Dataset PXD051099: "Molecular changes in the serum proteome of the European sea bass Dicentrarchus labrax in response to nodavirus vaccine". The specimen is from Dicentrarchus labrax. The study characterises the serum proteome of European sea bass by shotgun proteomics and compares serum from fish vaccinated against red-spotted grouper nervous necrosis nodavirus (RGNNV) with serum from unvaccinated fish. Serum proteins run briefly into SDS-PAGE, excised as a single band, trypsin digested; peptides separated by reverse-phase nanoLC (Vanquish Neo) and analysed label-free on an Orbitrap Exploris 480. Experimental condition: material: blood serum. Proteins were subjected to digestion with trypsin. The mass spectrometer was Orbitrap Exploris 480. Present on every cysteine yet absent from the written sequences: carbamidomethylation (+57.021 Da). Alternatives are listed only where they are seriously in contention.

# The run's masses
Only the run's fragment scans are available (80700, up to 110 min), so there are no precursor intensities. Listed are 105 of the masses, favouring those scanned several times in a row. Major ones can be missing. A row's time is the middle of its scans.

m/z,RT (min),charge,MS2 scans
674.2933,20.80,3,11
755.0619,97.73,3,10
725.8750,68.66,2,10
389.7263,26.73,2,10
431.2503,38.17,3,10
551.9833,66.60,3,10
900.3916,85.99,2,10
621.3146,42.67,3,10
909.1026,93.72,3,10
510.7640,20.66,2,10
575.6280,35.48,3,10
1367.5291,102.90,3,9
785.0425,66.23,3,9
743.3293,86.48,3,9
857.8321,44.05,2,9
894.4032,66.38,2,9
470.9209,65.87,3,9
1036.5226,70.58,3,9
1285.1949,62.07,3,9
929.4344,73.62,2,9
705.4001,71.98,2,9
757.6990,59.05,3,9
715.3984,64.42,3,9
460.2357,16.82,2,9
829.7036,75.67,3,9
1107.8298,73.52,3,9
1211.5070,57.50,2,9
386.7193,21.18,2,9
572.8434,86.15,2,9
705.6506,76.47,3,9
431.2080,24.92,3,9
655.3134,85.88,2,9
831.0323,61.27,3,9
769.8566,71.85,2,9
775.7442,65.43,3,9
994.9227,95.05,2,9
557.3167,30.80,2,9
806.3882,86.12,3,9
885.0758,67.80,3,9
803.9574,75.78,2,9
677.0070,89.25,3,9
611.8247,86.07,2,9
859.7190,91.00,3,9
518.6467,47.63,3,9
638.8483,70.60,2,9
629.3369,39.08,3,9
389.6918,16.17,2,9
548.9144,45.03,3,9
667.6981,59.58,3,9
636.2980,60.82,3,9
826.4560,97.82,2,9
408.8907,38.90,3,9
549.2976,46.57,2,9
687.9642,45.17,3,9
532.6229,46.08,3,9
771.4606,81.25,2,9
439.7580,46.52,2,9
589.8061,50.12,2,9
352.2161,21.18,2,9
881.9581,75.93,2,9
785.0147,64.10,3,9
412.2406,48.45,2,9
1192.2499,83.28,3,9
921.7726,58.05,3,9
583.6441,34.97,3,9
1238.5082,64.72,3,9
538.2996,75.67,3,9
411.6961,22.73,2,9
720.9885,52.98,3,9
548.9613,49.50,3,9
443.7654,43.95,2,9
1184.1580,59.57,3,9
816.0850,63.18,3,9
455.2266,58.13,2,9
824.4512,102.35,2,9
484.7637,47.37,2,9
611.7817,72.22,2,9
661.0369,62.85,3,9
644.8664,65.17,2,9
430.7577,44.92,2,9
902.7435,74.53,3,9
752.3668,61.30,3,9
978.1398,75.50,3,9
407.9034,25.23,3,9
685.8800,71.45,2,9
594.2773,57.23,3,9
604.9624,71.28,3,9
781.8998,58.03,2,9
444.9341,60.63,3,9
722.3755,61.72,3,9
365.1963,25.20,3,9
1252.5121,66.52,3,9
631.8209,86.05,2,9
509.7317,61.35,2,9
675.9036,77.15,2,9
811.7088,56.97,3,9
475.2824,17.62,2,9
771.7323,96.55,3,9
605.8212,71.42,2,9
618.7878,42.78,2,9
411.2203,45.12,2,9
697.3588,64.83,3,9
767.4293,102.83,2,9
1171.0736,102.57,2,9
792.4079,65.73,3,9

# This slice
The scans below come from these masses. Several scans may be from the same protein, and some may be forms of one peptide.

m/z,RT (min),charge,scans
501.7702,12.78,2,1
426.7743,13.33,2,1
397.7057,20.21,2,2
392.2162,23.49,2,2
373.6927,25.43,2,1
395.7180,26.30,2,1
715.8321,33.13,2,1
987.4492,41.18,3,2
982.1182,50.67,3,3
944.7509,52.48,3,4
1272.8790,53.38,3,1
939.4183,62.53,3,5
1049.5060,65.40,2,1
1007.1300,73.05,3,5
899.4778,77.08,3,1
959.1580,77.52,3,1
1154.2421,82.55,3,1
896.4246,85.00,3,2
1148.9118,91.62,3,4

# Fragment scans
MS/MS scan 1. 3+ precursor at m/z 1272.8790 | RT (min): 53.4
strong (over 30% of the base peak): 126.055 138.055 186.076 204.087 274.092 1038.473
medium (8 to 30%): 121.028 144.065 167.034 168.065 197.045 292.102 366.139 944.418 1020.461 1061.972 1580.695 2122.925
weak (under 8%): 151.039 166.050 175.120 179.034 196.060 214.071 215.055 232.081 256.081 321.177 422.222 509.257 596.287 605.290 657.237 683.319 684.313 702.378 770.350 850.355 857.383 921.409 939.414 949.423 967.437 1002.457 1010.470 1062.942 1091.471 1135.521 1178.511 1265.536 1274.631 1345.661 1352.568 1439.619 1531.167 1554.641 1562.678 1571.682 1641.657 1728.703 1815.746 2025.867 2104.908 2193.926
Putative peptide: VPGTSYSSSTAPPLSSSDSSSSFSSSSSSTSSK, carrying O-linked sugar of composition HexNAc1Hex1NeuAc1 (+656.228 Da) at an undetermined site, probability 0.90
From: Fibrinogen C-terminal domain-containing protein (fga, A0A8C4DM08)
Assignments: 321.177 (y3), 422.222 (y4), 509.257 (y5), 596.287 (y6), 683.319 (y7), 770.350 (y8), 857.383 (y9), 944.418 (y10), 1091.471 (y11), 1178.511 (y12), 1265.536 (y13), 1352.568 (y14), 1439.619 (y15), 1554.641 (y16), 1641.657 (y17), 1728.703 (y18), 1815.746 (y19), 2025.867 (y21), 2122.925 (y22), 1061.972 (y22 2+), 2193.926 (y23), 1531.167 (y32 2+), 605.290 (b6), 967.437 (b10), 1038.473 (b11), 1135.521 (b12), 1345.661 (b14), 2104.908 (y22-H2O), 949.423 (b10-H2O), 1020.461 (b11-H2O), 1010.470 (a11), 138.055 (HexNAc fragment oxonium), 144.065 (HexNAc fragment oxonium), 168.065 (HexNAc-2H2O oxonium), 186.076 (HexNAc-H2O oxonium), 204.087 (HexNAc oxonium), 274.092 (NeuAc-H2O oxonium), 292.102 (NeuAc oxonium), 366.139 (HexHexNAc oxonium), 657.237 (HexHexNAcNeuAc oxonium), 1580.695 (Y0 2+)

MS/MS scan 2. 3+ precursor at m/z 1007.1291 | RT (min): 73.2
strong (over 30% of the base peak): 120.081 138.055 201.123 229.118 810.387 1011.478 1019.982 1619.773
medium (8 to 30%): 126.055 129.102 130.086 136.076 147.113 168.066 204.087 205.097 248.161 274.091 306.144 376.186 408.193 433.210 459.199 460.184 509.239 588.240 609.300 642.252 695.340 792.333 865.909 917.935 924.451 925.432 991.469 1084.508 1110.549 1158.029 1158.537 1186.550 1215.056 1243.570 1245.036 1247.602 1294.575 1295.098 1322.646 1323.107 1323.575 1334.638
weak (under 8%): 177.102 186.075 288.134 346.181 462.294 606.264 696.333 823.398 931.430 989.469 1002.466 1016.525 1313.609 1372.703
Putative peptide: DLFGTGGGFEGFSQPSTSHVSTQSVTCTK, probability 0.99
From: Fibrinogen C-terminal domain-containing protein (fga, A0A8C4DM08)
Assignments: 147.113 (y1), 248.161 (y2), 408.193 (y3), 509.239 (y4), 695.340 (y6), 823.398 (y7), 924.451 (y8), 1011.478 (y9), 1110.549 (y10), 1247.602 (y11), 1334.638 (y12), 1619.773 (y15), 810.387 (y15 2+), 917.935 (y17 2+), 991.469 (y18 2+), 1019.982 (y19 2+), 1084.508 (y20 2+), 1158.029 (y21 2+), 1186.550 (y22 2+), 1215.056 (y23 2+), 1243.570 (y24 2+), 229.118 (b2), 376.186 (b3), 433.210 (b4), 129.102 (y1-H2O), 130.086 (y1-NH3), 865.909 (y16-NH3 2+), 1313.609 (y26-H2O 2+), 201.123 (a2), 177.102 (int. FG-CO), 205.097 (int. FG), 288.134 (int. FGT-H2O), 306.144 (int. FGT), 609.300 (int. PSTSHV), 120.081 (F immonium), 1158.537 (y21 2+ isotope)

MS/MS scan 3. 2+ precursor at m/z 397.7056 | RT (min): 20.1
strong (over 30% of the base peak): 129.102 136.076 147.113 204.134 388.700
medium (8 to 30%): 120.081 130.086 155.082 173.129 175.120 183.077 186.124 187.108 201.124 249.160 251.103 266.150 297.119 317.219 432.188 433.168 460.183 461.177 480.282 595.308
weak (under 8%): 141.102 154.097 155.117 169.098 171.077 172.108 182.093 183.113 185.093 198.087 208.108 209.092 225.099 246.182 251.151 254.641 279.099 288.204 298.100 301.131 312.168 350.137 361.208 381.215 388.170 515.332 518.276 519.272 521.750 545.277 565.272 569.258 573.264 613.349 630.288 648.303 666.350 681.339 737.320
Putative peptide: QADYIGK, probability 0.99
From: Fibrinogen C-terminal domain-containing protein (fga, A0A8C4DM08)
Assignments: 147.113 (y1), 204.134 (y2), 317.219 (y3), 480.282 (y4), 595.308 (y5), 666.350 (y6), 648.303 (b6), 129.102 (y1-H2O), 130.086 (y1-NH3), 186.124 (y2-H2O), 187.108 (y2-NH3), 182.093 (b2-H2O), 183.077 (b2-NH3), 297.119 (b3-H2O), 298.100 (b3-NH3), 460.183 (b4-H2O), 573.264 (b5-H2O), 630.288 (b6-H2O), 172.108 (a2), 388.700 (prec-H2O 2+), 251.103 (int. DY-CO), 279.099 (int. DY), 350.137 (int. ADY), 136.076 (Y immonium)

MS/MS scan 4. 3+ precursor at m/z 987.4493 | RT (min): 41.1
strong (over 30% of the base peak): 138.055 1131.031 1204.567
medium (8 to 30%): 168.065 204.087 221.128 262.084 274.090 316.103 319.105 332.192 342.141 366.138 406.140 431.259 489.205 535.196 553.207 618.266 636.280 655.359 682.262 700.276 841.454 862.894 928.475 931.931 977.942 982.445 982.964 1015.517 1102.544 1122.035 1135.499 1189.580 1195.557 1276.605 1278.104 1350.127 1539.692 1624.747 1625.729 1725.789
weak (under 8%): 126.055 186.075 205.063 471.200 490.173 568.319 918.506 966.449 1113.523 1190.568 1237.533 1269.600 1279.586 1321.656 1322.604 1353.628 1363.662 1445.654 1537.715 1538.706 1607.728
Putative peptide: GGM[+15.9949]GSFFPSLTHTSSSSSSSSSSVSHVGGAK, probability 0.99
From: Fibrinogen C-terminal domain-containing protein (fga, A0A8C4DM08)
Assignments: 332.192 (y4), 431.259 (y5), 568.319 (y6), 655.359 (y7), 841.454 (y9), 928.475 (y10), 1015.517 (y11), 1102.544 (y12), 1189.580 (y13), 1276.605 (y14), 1363.662 (y15), 1537.715 (y17), 1624.747 (y18), 1725.789 (y19), 931.931 (y20 2+), 982.445 (y21 2+), 1131.031 (y24 2+), 1204.567 (y25 2+), 1278.104 (y26 2+), 1350.127 (y28 2+), 262.084 (b3), 319.105 (b4), 406.140 (b5), 553.207 (b6), 700.276 (b7), 1607.728 (y18-NH3), 1122.035 (y24-H2O 2+), 1195.557 (y25-H2O 2+), 1269.600 (y26-NH3 2+), 342.141 (b5-CH4SO), 535.196 (b6-H2O), 636.280 (b7-CH4SO), 682.262 (b7-H2O), 205.063 (int. GM[+15.9949]), 1538.706 (y17 isotope)

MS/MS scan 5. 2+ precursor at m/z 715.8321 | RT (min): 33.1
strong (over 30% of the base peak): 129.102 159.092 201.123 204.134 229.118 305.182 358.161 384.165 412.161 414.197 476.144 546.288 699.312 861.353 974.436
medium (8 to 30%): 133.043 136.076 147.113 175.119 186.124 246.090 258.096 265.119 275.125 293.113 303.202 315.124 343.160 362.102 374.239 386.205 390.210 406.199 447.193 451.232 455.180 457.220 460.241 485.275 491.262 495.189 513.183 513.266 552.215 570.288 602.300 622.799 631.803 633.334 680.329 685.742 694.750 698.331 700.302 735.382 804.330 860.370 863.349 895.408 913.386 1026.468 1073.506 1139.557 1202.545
Putative peptide: VEEVIGGGPECQ[+0.9840]R, probability 0.95
From: Fibrinogen C-terminal domain-containing protein (fga, A0A8C4DM08)
Assignments: 175.119 (y1), 804.330 (y7), 861.353 (y8), 974.436 (y9), 1073.506 (y10), 1202.545 (y11), 229.118 (b2), 358.161 (b3), 201.123 (a2), 133.043 (C(cam) immonium)

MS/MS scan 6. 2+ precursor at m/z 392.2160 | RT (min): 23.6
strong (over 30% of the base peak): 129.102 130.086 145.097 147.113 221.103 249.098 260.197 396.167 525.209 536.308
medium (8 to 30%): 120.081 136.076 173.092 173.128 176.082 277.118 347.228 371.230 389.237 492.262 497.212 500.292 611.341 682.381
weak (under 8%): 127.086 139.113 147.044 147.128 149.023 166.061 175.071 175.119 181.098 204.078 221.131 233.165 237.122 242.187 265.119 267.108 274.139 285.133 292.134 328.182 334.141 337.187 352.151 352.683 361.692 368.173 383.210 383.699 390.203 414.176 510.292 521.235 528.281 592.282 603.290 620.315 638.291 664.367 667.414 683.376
Putative peptide: TATYSLK, probability 0.99
From: Fibrinogen C-terminal domain-containing protein (fga, A0A8C4DM08)
Assignments: 147.113 (y1), 260.197 (y2), 347.228 (y3), 510.292 (y4), 611.341 (y5), 682.381 (y6), 173.092 (b2), 274.139 (b3), 129.102 (y1-H2O), 130.086 (y1-NH3), 242.187 (y2-H2O), 664.367 (y6-H2O), 145.097 (a2), 383.210 (prec-H2O 2+), 383.699 (prec-NH3 2+), 334.141 (int. TYS-H2O), 352.151 (int. TYS), 136.076 (Y immonium)

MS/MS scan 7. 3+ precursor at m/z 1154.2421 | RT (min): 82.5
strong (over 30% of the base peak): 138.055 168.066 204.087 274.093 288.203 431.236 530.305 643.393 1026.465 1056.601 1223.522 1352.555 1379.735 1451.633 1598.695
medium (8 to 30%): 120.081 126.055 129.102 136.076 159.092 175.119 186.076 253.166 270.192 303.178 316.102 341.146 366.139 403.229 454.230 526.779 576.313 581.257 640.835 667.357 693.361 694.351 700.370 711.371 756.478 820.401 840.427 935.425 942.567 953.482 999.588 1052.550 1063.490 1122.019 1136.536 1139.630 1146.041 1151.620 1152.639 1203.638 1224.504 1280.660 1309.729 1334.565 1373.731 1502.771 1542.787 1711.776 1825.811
Putative peptide: IRPGGADSAQVVEVYCQQEGLM[+15.9949]GGWLLVQQR, probability 0.99
From: Fibrinogen C-terminal domain-containing protein (fga, A0A8C4DM08)
Assignments: 175.119 (y1), 303.178 (y2), 431.236 (y3), 530.305 (y4), 643.393 (y5), 756.478 (y6), 942.567 (y7), 999.588 (y8), 1056.601 (y9), 1203.638 (y10), 1373.731 (y12), 1502.771 (y13), 270.192 (b2), 667.357 (b7), 953.482 (b10), 1052.550 (b11), 526.779 (b11 2+), 1151.620 (b12), 576.313 (b12 2+), 1280.660 (b13), 640.835 (b13 2+), 1379.735 (b14), 1542.787 (b15), 1139.630 (y10-CH4SO), 253.166 (b2-NH3), 136.076 (Y immonium), 159.092 (W immonium)

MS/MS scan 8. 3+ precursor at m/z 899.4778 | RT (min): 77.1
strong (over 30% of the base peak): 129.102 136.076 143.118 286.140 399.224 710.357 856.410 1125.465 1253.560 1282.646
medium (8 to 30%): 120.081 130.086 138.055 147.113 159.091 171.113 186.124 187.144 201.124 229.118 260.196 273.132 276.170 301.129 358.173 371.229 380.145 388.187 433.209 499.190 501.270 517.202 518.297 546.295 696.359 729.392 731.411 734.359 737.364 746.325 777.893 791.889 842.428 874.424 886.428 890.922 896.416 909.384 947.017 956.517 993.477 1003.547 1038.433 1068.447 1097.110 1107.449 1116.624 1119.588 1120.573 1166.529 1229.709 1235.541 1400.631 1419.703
Putative peptide: GKGDFWLGNQNLHLLTNQGETILK, probability 0.90
From: Fibrinogen C-terminal domain-containing protein (fga, A0A8C4DM08)
Assignments: 147.113 (y1), 260.196 (y2), 187.144 (y3 2+), 1003.547 (y9), 1116.624 (y10), 1229.709 (y11), 947.017 (y17 2+), 186.124 (b2), 358.173 (b4), 734.359 (b13 2+), 129.102 (y1-H2O), 130.086 (y1-NH3), 120.081 (F immonium), 159.091 (W immonium)

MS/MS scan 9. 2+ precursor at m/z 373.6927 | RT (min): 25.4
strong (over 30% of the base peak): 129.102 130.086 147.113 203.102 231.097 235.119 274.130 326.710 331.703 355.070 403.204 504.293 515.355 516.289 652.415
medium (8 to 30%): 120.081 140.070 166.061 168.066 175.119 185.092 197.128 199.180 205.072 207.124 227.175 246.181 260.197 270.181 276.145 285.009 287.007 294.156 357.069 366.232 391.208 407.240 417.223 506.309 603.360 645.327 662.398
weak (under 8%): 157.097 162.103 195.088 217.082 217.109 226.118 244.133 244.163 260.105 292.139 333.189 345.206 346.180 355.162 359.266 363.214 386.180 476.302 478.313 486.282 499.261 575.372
Putative peptide: TEIGGNR, probability 0.99
From: Fibrinogen C-terminal domain-containing protein (fga, A0A8C4DM08)
Assignments: 175.119 (y1), 346.180 (y3), 403.204 (y4), 516.289 (y5), 645.327 (y6), 231.097 (b2), 386.180 (y4-NH3), 499.261 (y5-NH3), 203.102 (a2)

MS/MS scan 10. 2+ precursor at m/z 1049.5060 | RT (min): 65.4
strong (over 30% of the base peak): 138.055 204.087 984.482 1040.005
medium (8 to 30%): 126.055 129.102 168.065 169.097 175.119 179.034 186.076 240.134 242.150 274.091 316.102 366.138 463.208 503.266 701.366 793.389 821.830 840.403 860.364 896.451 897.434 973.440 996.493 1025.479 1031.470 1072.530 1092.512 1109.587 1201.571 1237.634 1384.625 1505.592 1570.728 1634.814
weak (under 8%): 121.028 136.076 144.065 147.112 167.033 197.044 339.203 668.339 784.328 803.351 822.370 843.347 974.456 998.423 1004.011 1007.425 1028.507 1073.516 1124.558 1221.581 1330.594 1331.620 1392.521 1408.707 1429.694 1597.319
Putative peptide: EGPVERVEEVIGGGPECQR with an M+1 precursor, probability 0.99
From: Fibrinogen C-terminal domain-containing protein (fga, A0A8C4DM08)
Assignments: 175.119 (y1), 463.208 (y3), 803.351 (y7), 860.364 (y8), 973.440 (y9), 1072.530 (y10), 1201.571 (y11), 1330.594 (y12), 1429.694 (y13), 793.389 (y14 2+), 984.482 (y18 2+), 668.339 (b6), 896.451 (b8), 1025.479 (b9), 1124.558 (b10), 1237.634 (b11), 1408.707 (b14), 1634.814 (b16), 843.347 (y8-NH3), 1040.005 (prec-H2O 2+)

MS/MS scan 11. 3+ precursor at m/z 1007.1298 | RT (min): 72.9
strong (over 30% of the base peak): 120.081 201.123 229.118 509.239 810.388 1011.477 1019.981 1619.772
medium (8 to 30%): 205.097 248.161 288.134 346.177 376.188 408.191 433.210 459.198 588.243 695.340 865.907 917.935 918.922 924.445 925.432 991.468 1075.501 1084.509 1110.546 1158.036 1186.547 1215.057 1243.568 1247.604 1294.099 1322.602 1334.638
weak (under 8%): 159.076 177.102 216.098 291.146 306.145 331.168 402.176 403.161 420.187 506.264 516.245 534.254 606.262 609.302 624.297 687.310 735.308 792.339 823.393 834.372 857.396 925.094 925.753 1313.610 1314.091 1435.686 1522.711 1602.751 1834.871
The same precursor as scan 2 and at about the same time. Recurring here: scan 2's y17 2+, y18 2+, y19 2+, y20 2+, y21 2+, y22 2+, y23 2+ and y24 2+.
Putative peptide: DLFGTGGGFEGFSQPSTSHVSTQSVTCTK, probability 0.99
From: Fibrinogen C-terminal domain-containing protein (fga, A0A8C4DM08)
Assignments: 248.161 (y2), 408.191 (y3), 509.239 (y4), 695.340 (y6), 823.393 (y7), 924.445 (y8), 1011.477 (y9), 1110.546 (y10), 1247.604 (y11), 1334.638 (y12), 1435.686 (y13), 1522.711 (y14), 1619.772 (y15), 810.388 (y15 2+), 1834.871 (y17), 917.935 (y17 2+), 991.468 (y18 2+), 1019.981 (y19 2+), 1084.509 (y20 2+), 1158.036 (y21 2+), 1186.547 (y22 2+), 1215.057 (y23 2+), 1243.568 (y24 2+), 1294.099 (y25 2+), 1322.602 (y26 2+), 229.118 (b2), 376.188 (b3), 433.210 (b4), 534.254 (b5), 1602.751 (y15-NH3), 865.907 (y16-NH3 2+), 1075.501 (y20-H2O 2+), 1314.091 (y26-NH3 2+), 516.245 (b5-H2O), 687.310 (b8-H2O), 834.372 (b9-H2O), 201.123 (a2), 506.264 (a5), 159.076 (int. GT), 177.102 (int. FG-CO), 205.097 (int. FG), 216.098 (int. SQ), 288.134 (int. FGT-H2O), 306.145 (int. FGT), 420.187 (int. GFSQ), 609.302 (int. PSTSHV), 120.081 (F immonium)

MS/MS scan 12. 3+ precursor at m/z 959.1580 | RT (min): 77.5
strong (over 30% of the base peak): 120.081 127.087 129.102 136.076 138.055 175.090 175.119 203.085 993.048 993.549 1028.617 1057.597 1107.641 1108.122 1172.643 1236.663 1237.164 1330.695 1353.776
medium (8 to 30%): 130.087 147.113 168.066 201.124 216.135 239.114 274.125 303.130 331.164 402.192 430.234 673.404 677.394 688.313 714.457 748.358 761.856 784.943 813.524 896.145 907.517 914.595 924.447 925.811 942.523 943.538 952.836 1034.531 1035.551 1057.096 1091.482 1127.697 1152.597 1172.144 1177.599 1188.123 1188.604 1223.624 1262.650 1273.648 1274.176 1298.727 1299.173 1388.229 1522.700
Putative peptide: SKDVAAQQREDM[+15.9949]FPEVNTVALILER, probability 0.99
From: Fibrinogen C-terminal domain-containing protein (fga, A0A8C4DM08)
Assignments: 175.119 (y1), 714.457 (y6), 813.524 (y7), 1028.617 (y9), 1127.697 (y10), 1353.776 (y12), 677.394 (y12 2+), 1152.597 (y19 2+), 1188.123 (y20 2+), 1223.624 (y21 2+), 1330.695 (y23 2+), 216.135 (b2), 331.164 (b3), 430.234 (b4), 688.313 (b12 2+), 1522.700 (b13), 761.856 (b13 2+), 924.447 (b16 2+), 120.081 (F immonium)

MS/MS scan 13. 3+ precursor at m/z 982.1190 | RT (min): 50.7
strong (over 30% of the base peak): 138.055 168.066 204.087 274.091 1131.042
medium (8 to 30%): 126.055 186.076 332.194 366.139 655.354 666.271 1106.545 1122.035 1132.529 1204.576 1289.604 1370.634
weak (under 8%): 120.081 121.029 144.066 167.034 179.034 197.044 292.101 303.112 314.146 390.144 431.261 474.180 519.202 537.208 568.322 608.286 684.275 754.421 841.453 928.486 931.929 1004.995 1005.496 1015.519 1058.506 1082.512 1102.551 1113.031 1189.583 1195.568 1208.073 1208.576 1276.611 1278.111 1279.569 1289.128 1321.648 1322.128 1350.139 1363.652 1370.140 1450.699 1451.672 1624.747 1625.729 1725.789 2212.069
Compared with scan 4, this peptide measures about 15.99 Da lighter. The peaks in common include that scan's y15, y18, y19, y20 2+, y24 2+, y25 2+, y26 2+ and y28 2+. Moved by the same mass: that scan's b4 to 303.112, b5 to 390.144, b6 to 537.208, b7 to 684.275.
Putative peptide: GGMGSFFPSLTHTSSSSSSSSSSVSHVGGAK, probability 0.99
From: Fibrinogen C-terminal domain-containing protein (fga, A0A8C4DM08)
Assignments: 332.194 (y4), 431.261 (y5), 568.322 (y6), 655.354 (y7), 754.421 (y8), 841.453 (y9), 928.486 (y10), 1015.519 (y11), 1102.551 (y12), 1189.583 (y13), 1276.611 (y14), 1363.652 (y15), 1450.699 (y16), 1624.747 (y18), 1725.789 (y19), 931.929 (y20 2+), 1131.042 (y24 2+), 1204.576 (y25 2+), 1278.111 (y26 2+), 1350.139 (y28 2+), 303.112 (b4), 390.144 (b5), 537.208 (b6), 684.275 (b7), 1082.512 (b11), 1122.035 (y24-H2O 2+), 1195.568 (y25-H2O 2+), 519.202 (b6-H2O), 666.271 (b7-H2O), 120.081 (F immonium)

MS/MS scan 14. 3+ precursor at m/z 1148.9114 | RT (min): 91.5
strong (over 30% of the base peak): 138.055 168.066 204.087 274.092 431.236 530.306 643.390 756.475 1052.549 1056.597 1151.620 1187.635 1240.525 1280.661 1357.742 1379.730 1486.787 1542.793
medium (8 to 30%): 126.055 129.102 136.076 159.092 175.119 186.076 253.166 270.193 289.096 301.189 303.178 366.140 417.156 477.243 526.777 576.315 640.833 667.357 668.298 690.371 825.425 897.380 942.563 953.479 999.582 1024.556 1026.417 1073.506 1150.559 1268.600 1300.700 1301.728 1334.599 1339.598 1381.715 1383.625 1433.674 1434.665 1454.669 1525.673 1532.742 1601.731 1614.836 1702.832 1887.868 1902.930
Against scan 7, this peptide measures about 15.99 Da lighter. The peaks in common include scan 7's y2, y3, y4, y5, y6, y7, y8 and y9. Shifted by that mass: that scan's y10 to 1187.635, y12 to 1357.742, y13 to 1486.787.
Putative peptide: IRPGGADSAQVVEVYCQQEGLMGGWLLVQQR, probability 0.99
From: Fibrinogen C-terminal domain-containing protein (fga, A0A8C4DM08)
Assignments: 175.119 (y1), 303.178 (y2), 431.236 (y3), 530.306 (y4), 643.390 (y5), 756.475 (y6), 942.563 (y7), 999.582 (y8), 1056.597 (y9), 1187.635 (y10), 1357.742 (y12), 1486.787 (y13), 1614.836 (y14), 1902.930 (y16), 270.193 (b2), 667.357 (b7), 825.425 (b9), 953.479 (b10), 477.243 (b10 2+), 1052.549 (b11), 526.777 (b11 2+), 1151.620 (b12), 576.315 (b12 2+), 1280.661 (b13), 640.833 (b13 2+), 1379.730 (b14), 690.371 (b14 2+), 1542.793 (b15), 1702.832 (b16), 253.166 (b2-NH3), 1024.556 (a11), 289.096 (int. CQ), 417.156 (int. CQQ), 136.076 (Y immonium), 159.092 (W immonium)

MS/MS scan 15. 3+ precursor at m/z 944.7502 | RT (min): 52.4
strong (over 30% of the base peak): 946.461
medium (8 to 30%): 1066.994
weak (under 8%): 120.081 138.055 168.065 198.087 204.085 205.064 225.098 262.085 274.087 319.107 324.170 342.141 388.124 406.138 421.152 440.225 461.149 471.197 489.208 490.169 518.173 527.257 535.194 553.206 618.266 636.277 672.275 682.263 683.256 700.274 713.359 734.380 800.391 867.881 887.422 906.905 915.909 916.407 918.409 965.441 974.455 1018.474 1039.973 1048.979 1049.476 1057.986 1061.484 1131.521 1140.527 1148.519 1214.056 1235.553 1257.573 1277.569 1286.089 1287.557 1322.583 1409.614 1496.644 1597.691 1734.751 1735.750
Against scan 4, the neutral mass is about 128.10 Da lighter. The peaks in common include scan 4's b3, b4, b5, b6 and b7. Moved by the same mass: that scan's y6 to 440.225 (y5 here), y7 to 527.257 (y6 here), y9 to 713.359 (y8 here), y10 to 800.391 (y9 here), y11 to 887.422 (y10 here).
Putative peptide: GGM[+15.9949]GSFFPSLTHTSSSSSSSSSSVSHVGGA, probability 0.99
From: Fibrinogen C-terminal domain-containing protein (fga, A0A8C4DM08)
Assignments: 440.225 (y5), 527.257 (y6), 713.359 (y8), 800.391 (y9), 887.422 (y10), 974.455 (y11), 1061.484 (y12), 1148.519 (y13), 1322.583 (y15), 1409.614 (y16), 1496.644 (y17), 1734.751 (y19), 867.881 (y19 2+), 918.409 (y20 2+), 1066.994 (y23 2+), 1140.527 (y24 2+), 1214.056 (y25 2+), 1257.573 (y26 2+), 1286.089 (y27 2+), 262.085 (b3), 319.107 (b4), 406.138 (b5), 553.206 (b6), 700.274 (b7), 1235.553 (b12), 1597.691 (b16), 1057.986 (y23-H2O 2+), 1131.521 (y24-H2O 2+), 198.087 (b3-CH4SO), 342.141 (b5-CH4SO), 388.124 (b5-H2O), 489.208 (b6-CH4SO), 535.194 (b6-H2O), 636.277 (b7-CH4SO), 682.263 (b7-H2O), 205.064 (int. GM[+15.9949]), 225.098 (int. SH), 120.081 (F immonium), 1735.750 (y19 isotope)

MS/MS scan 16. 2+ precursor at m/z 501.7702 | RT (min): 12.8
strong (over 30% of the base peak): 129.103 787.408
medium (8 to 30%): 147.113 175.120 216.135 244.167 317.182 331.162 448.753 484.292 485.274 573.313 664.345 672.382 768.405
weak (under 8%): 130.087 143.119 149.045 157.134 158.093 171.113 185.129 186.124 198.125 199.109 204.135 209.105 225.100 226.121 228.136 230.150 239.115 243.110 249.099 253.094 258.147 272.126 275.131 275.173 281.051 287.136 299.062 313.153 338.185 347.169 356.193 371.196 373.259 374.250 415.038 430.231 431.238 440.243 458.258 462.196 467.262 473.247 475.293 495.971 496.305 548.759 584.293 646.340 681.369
Compared with scan 12, this peptide measures about 1872.93 Da lighter. Shared peaks include that scan's b2, b3, b4 and y1.
Putative peptide: SKDVAAQQR, probability 0.99
From: Fibrinogen C-terminal domain-containing protein (fga, A0A8C4DM08)
Assignments: 175.120 (y1), 431.238 (y3), 573.313 (y5), 672.382 (y6), 787.408 (y7), 458.258 (y8 2+), 216.135 (b2), 331.162 (b3), 430.231 (b4), 158.093 (y1-NH3), 198.125 (b2-H2O), 199.109 (b2-NH3), 313.153 (b3-H2O)

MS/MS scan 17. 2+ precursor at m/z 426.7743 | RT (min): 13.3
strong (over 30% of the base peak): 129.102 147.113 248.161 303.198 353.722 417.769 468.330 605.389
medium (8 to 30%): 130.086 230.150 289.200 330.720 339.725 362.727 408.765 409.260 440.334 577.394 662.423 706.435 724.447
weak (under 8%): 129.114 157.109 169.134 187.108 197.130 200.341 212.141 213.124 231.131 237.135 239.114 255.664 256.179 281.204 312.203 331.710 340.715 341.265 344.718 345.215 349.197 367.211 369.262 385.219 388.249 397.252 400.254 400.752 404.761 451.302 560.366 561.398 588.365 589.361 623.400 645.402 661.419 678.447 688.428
Putative peptide: RVIVHTK, probability 0.99
From: Fibrinogen C-terminal domain-containing protein (fga, A0A8C4DM08)
Assignments: 147.113 (y1), 248.161 (y2), 385.219 (y3), 256.179 (b2), 369.262 (b3), 468.330 (b4), 605.389 (b5), 303.198 (b5 2+), 706.435 (b6), 353.722 (b6 2+), 129.102 (y1-H2O), 130.086 (y1-NH3), 230.150 (y2-H2O), 231.131 (y2-NH3), 367.211 (y3-H2O), 451.302 (b4-NH3), 588.365 (b5-NH3), 688.428 (b6-H2O), 344.718 (b6-H2O 2+), 129.114 (a1), 341.265 (a3), 440.334 (a4), 577.394 (a5), 678.447 (a6), 417.769 (prec-H2O 2+), 237.135 (int. VH), 239.114 (int. HT)

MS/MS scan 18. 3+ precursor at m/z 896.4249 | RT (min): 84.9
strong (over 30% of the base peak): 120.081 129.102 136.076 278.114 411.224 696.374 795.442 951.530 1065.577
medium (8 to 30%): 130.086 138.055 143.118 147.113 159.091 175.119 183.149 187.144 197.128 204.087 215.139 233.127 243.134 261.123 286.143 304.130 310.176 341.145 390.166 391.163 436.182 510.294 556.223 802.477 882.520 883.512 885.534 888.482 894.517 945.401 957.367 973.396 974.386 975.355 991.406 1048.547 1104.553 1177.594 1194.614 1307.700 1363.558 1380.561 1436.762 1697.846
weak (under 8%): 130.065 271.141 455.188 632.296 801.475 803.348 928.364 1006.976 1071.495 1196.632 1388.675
Putative peptide: GTYNPENNTPYEIENGVVWVTYK, probability 0.99
From: Fibrinogen C-terminal domain-containing protein (fga, A0A8C4DM08)
Assignments: 147.113 (y1), 310.176 (y2), 411.224 (y3), 510.294 (y4), 696.374 (y5), 795.442 (y6), 894.517 (y7), 951.530 (y8), 1065.577 (y9), 1194.614 (y10), 1307.700 (y11), 1436.762 (y12), 436.182 (b4), 991.406 (b9), 1380.561 (b12), 129.102 (y1-H2O), 130.086 (y1-NH3), 1048.547 (y9-NH3), 1177.594 (y10-NH3), 304.130 (b3-H2O), 973.396 (b9-H2O), 974.386 (b9-NH3), 1363.558 (b12-NH3), 215.139 (int. EI-CO), 233.127 (int. PY-CO), 243.134 (int. EI), 261.123 (int. PY), 271.141 (int. NGV), 278.114 (int. YN), 341.145 (int. NPE), 390.166 (int. PYE), 455.188 (int. NPEN), 632.296 (int. PYEIE), 136.076 (Y immonium), 159.091 (W immonium)

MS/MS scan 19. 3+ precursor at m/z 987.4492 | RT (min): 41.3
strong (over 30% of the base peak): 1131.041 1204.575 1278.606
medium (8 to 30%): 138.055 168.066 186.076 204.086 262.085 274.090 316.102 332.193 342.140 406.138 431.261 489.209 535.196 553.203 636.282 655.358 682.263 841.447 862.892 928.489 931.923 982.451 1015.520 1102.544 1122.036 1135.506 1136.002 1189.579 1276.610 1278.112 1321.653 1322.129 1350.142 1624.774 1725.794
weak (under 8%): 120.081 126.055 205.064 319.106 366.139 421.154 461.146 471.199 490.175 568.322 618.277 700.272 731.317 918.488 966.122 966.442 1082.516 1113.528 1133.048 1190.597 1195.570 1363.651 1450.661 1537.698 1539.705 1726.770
The same precursor as scan 4 and at about the same time. The peaks in common include that scan's y17, y19, y20 2+, y21 2+, y24 2+, y25 2+, y26 2+ and y28 2+.
Putative peptide: GGM[+15.9949]GSFFPSLTHTSSSSSSSSSSVSHVGGAK, probability 0.99
From: Fibrinogen C-terminal domain-containing protein (fga, A0A8C4DM08)
Assignments: 332.193 (y4), 431.261 (y5), 568.322 (y6), 655.358 (y7), 841.447 (y9), 928.489 (y10), 1015.520 (y11), 1102.544 (y12), 1189.579 (y13), 1276.610 (y14), 1363.651 (y15), 1450.661 (y16), 1537.698 (y17), 1725.794 (y19), 931.923 (y20 2+), 982.451 (y21 2+), 1082.516 (y23 2+), 1131.041 (y24 2+), 1204.575 (y25 2+), 1278.112 (y26 2+), 1350.142 (y28 2+), 262.085 (b3), 319.106 (b4), 406.138 (b5), 553.203 (b6), 700.272 (b7), 618.277 (b12 2+), 1122.036 (y24-H2O 2+), 1195.570 (y25-H2O 2+), 342.140 (b5-CH4SO), 489.209 (b6-CH4SO), 535.196 (b6-H2O), 636.282 (b7-CH4SO), 682.263 (b7-H2O), 966.122 (prec-CH4SO 3+), 205.064 (int. GM[+15.9949]), 120.081 (F immonium), 1278.606 (y26 2+ isotope)

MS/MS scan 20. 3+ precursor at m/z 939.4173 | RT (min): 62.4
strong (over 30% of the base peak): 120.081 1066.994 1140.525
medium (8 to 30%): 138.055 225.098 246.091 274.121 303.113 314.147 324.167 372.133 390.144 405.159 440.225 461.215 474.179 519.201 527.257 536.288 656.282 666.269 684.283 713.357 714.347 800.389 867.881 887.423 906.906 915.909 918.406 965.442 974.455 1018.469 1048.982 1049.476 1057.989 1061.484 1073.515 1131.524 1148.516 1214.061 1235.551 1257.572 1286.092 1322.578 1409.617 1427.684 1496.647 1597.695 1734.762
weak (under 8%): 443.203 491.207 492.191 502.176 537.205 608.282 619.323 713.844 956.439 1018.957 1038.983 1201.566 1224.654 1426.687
Relative to scan 15, the neutral mass is about 16.00 Da lighter. The peaks in common include scan 15's y19, y19 2+, y20 2+, y23 2+, y24 2+, y25 2+, y26 2+ and y27 2+. Moved by the same mass: scan 15's b3 to 246.091, b4 to 303.113, b5 to 390.144, b7 to 684.283.
Putative peptide: GGMGSFFPSLTHTSSSSSSSSSSVSHVGGA, probability 0.99
From: Fibrinogen C-terminal domain-containing protein (fga, A0A8C4DM08)
Assignments: 440.225 (y5), 527.257 (y6), 713.357 (y8), 800.389 (y9), 887.423 (y10), 974.455 (y11), 1061.484 (y12), 1148.516 (y13), 1235.551 (y14), 1322.578 (y15), 1409.617 (y16), 1496.647 (y17), 1597.695 (y18), 1734.762 (y19), 867.881 (y19 2+), 918.406 (y20 2+), 1018.469 (y22 2+), 1066.994 (y23 2+), 1140.525 (y24 2+), 1214.061 (y25 2+), 1257.572 (y26 2+), 1286.092 (y27 2+), 246.091 (b3), 303.113 (b4), 390.144 (b5), 684.283 (b7), 956.439 (y11-H2O), 1057.989 (y23-H2O 2+), 1131.524 (y24-H2O 2+), 372.133 (b5-H2O), 519.201 (b6-H2O), 666.269 (b7-H2O), 656.282 (a7), 225.098 (int. SH), 324.167 (int. VSH), 120.081 (F immonium)

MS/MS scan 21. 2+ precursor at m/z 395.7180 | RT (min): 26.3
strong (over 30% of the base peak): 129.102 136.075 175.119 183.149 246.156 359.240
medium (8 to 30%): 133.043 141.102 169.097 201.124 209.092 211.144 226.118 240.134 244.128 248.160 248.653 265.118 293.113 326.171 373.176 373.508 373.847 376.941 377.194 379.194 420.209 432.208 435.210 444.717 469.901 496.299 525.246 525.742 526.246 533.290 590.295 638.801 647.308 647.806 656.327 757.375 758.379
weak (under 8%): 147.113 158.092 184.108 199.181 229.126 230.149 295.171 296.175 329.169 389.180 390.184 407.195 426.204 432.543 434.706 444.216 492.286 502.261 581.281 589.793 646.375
Putative peptide: GSLLGDTK, probability 0.90
From: Fibrinogen C-terminal domain-containing protein (fga, A0A8C4DM08)
Assignments: 147.113 (y1), 248.160 (y2), 420.209 (y4), 533.290 (y5), 646.375 (y6), 129.102 (y1-H2O), 240.134 (b3-H2O), 230.149 (a3)

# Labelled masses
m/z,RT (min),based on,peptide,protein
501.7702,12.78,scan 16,SKDVAAQQR,fga
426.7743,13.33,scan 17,RVIVHTK,fga
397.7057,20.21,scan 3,QADYIGK,fga
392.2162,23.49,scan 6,TATYSLK,fga
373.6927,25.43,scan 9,TEIGGNR,fga
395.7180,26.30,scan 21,GSLLGDTK,fga
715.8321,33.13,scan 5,VEEVIGGGPECQ[+0.9840]R,fga
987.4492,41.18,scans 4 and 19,GGM[+15.9949]GSFFPSLTHTSSSSSSSSSSVSHVGGAK,fga
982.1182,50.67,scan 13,GGMGSFFPSLTHTSSSSSSSSSSVSHVGGAK,fga
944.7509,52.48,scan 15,GGM[+15.9949]GSFFPSLTHTSSSSSSSSSSVSHVGGA,fga
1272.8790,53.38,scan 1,"VPGTSYSSSTAPPLSSSDSSSSFSSSSSSTSSK, carrying O-linked sugar of composition HexNAc1Hex1NeuAc1 (+656.228 Da) at an undetermined site",fga
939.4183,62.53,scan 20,GGMGSFFPSLTHTSSSSSSSSSSVSHVGGA,fga
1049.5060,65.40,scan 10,EGPVERVEEVIGGGPECQR with an M+1 precursor,fga
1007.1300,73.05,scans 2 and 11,DLFGTGGGFEGFSQPSTSHVSTQSVTCTK,fga
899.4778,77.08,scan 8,GKGDFWLGNQNLHLLTNQGETILK,fga
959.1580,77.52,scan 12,SKDVAAQQREDM[+15.9949]FPEVNTVALILER,fga
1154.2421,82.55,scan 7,IRPGGADSAQVVEVYCQQEGLM[+15.9949]GGWLLVQQR,fga
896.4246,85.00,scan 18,GTYNPENNTPYEIENGVVWVTYK,fga
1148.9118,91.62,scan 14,IRPGGADSAQVVEVYCQQEGLMGGWLLVQQR,fga

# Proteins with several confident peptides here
- Scans 1, 2, 3, 4, 5, 6, 7, 8, 9, 10, 11, 12, 13, 14, 15, 16, 17, 18, 19, 20 and 21: 16 peptides of Fibrinogen C-terminal domain-containing protein (fga, A0A8C4DM08). These scans cover residues 234-258, 271-303, 306-341, 345-370, 377-415, 454-460, 480-510, 535-558 and 656-685 of its 696 residues.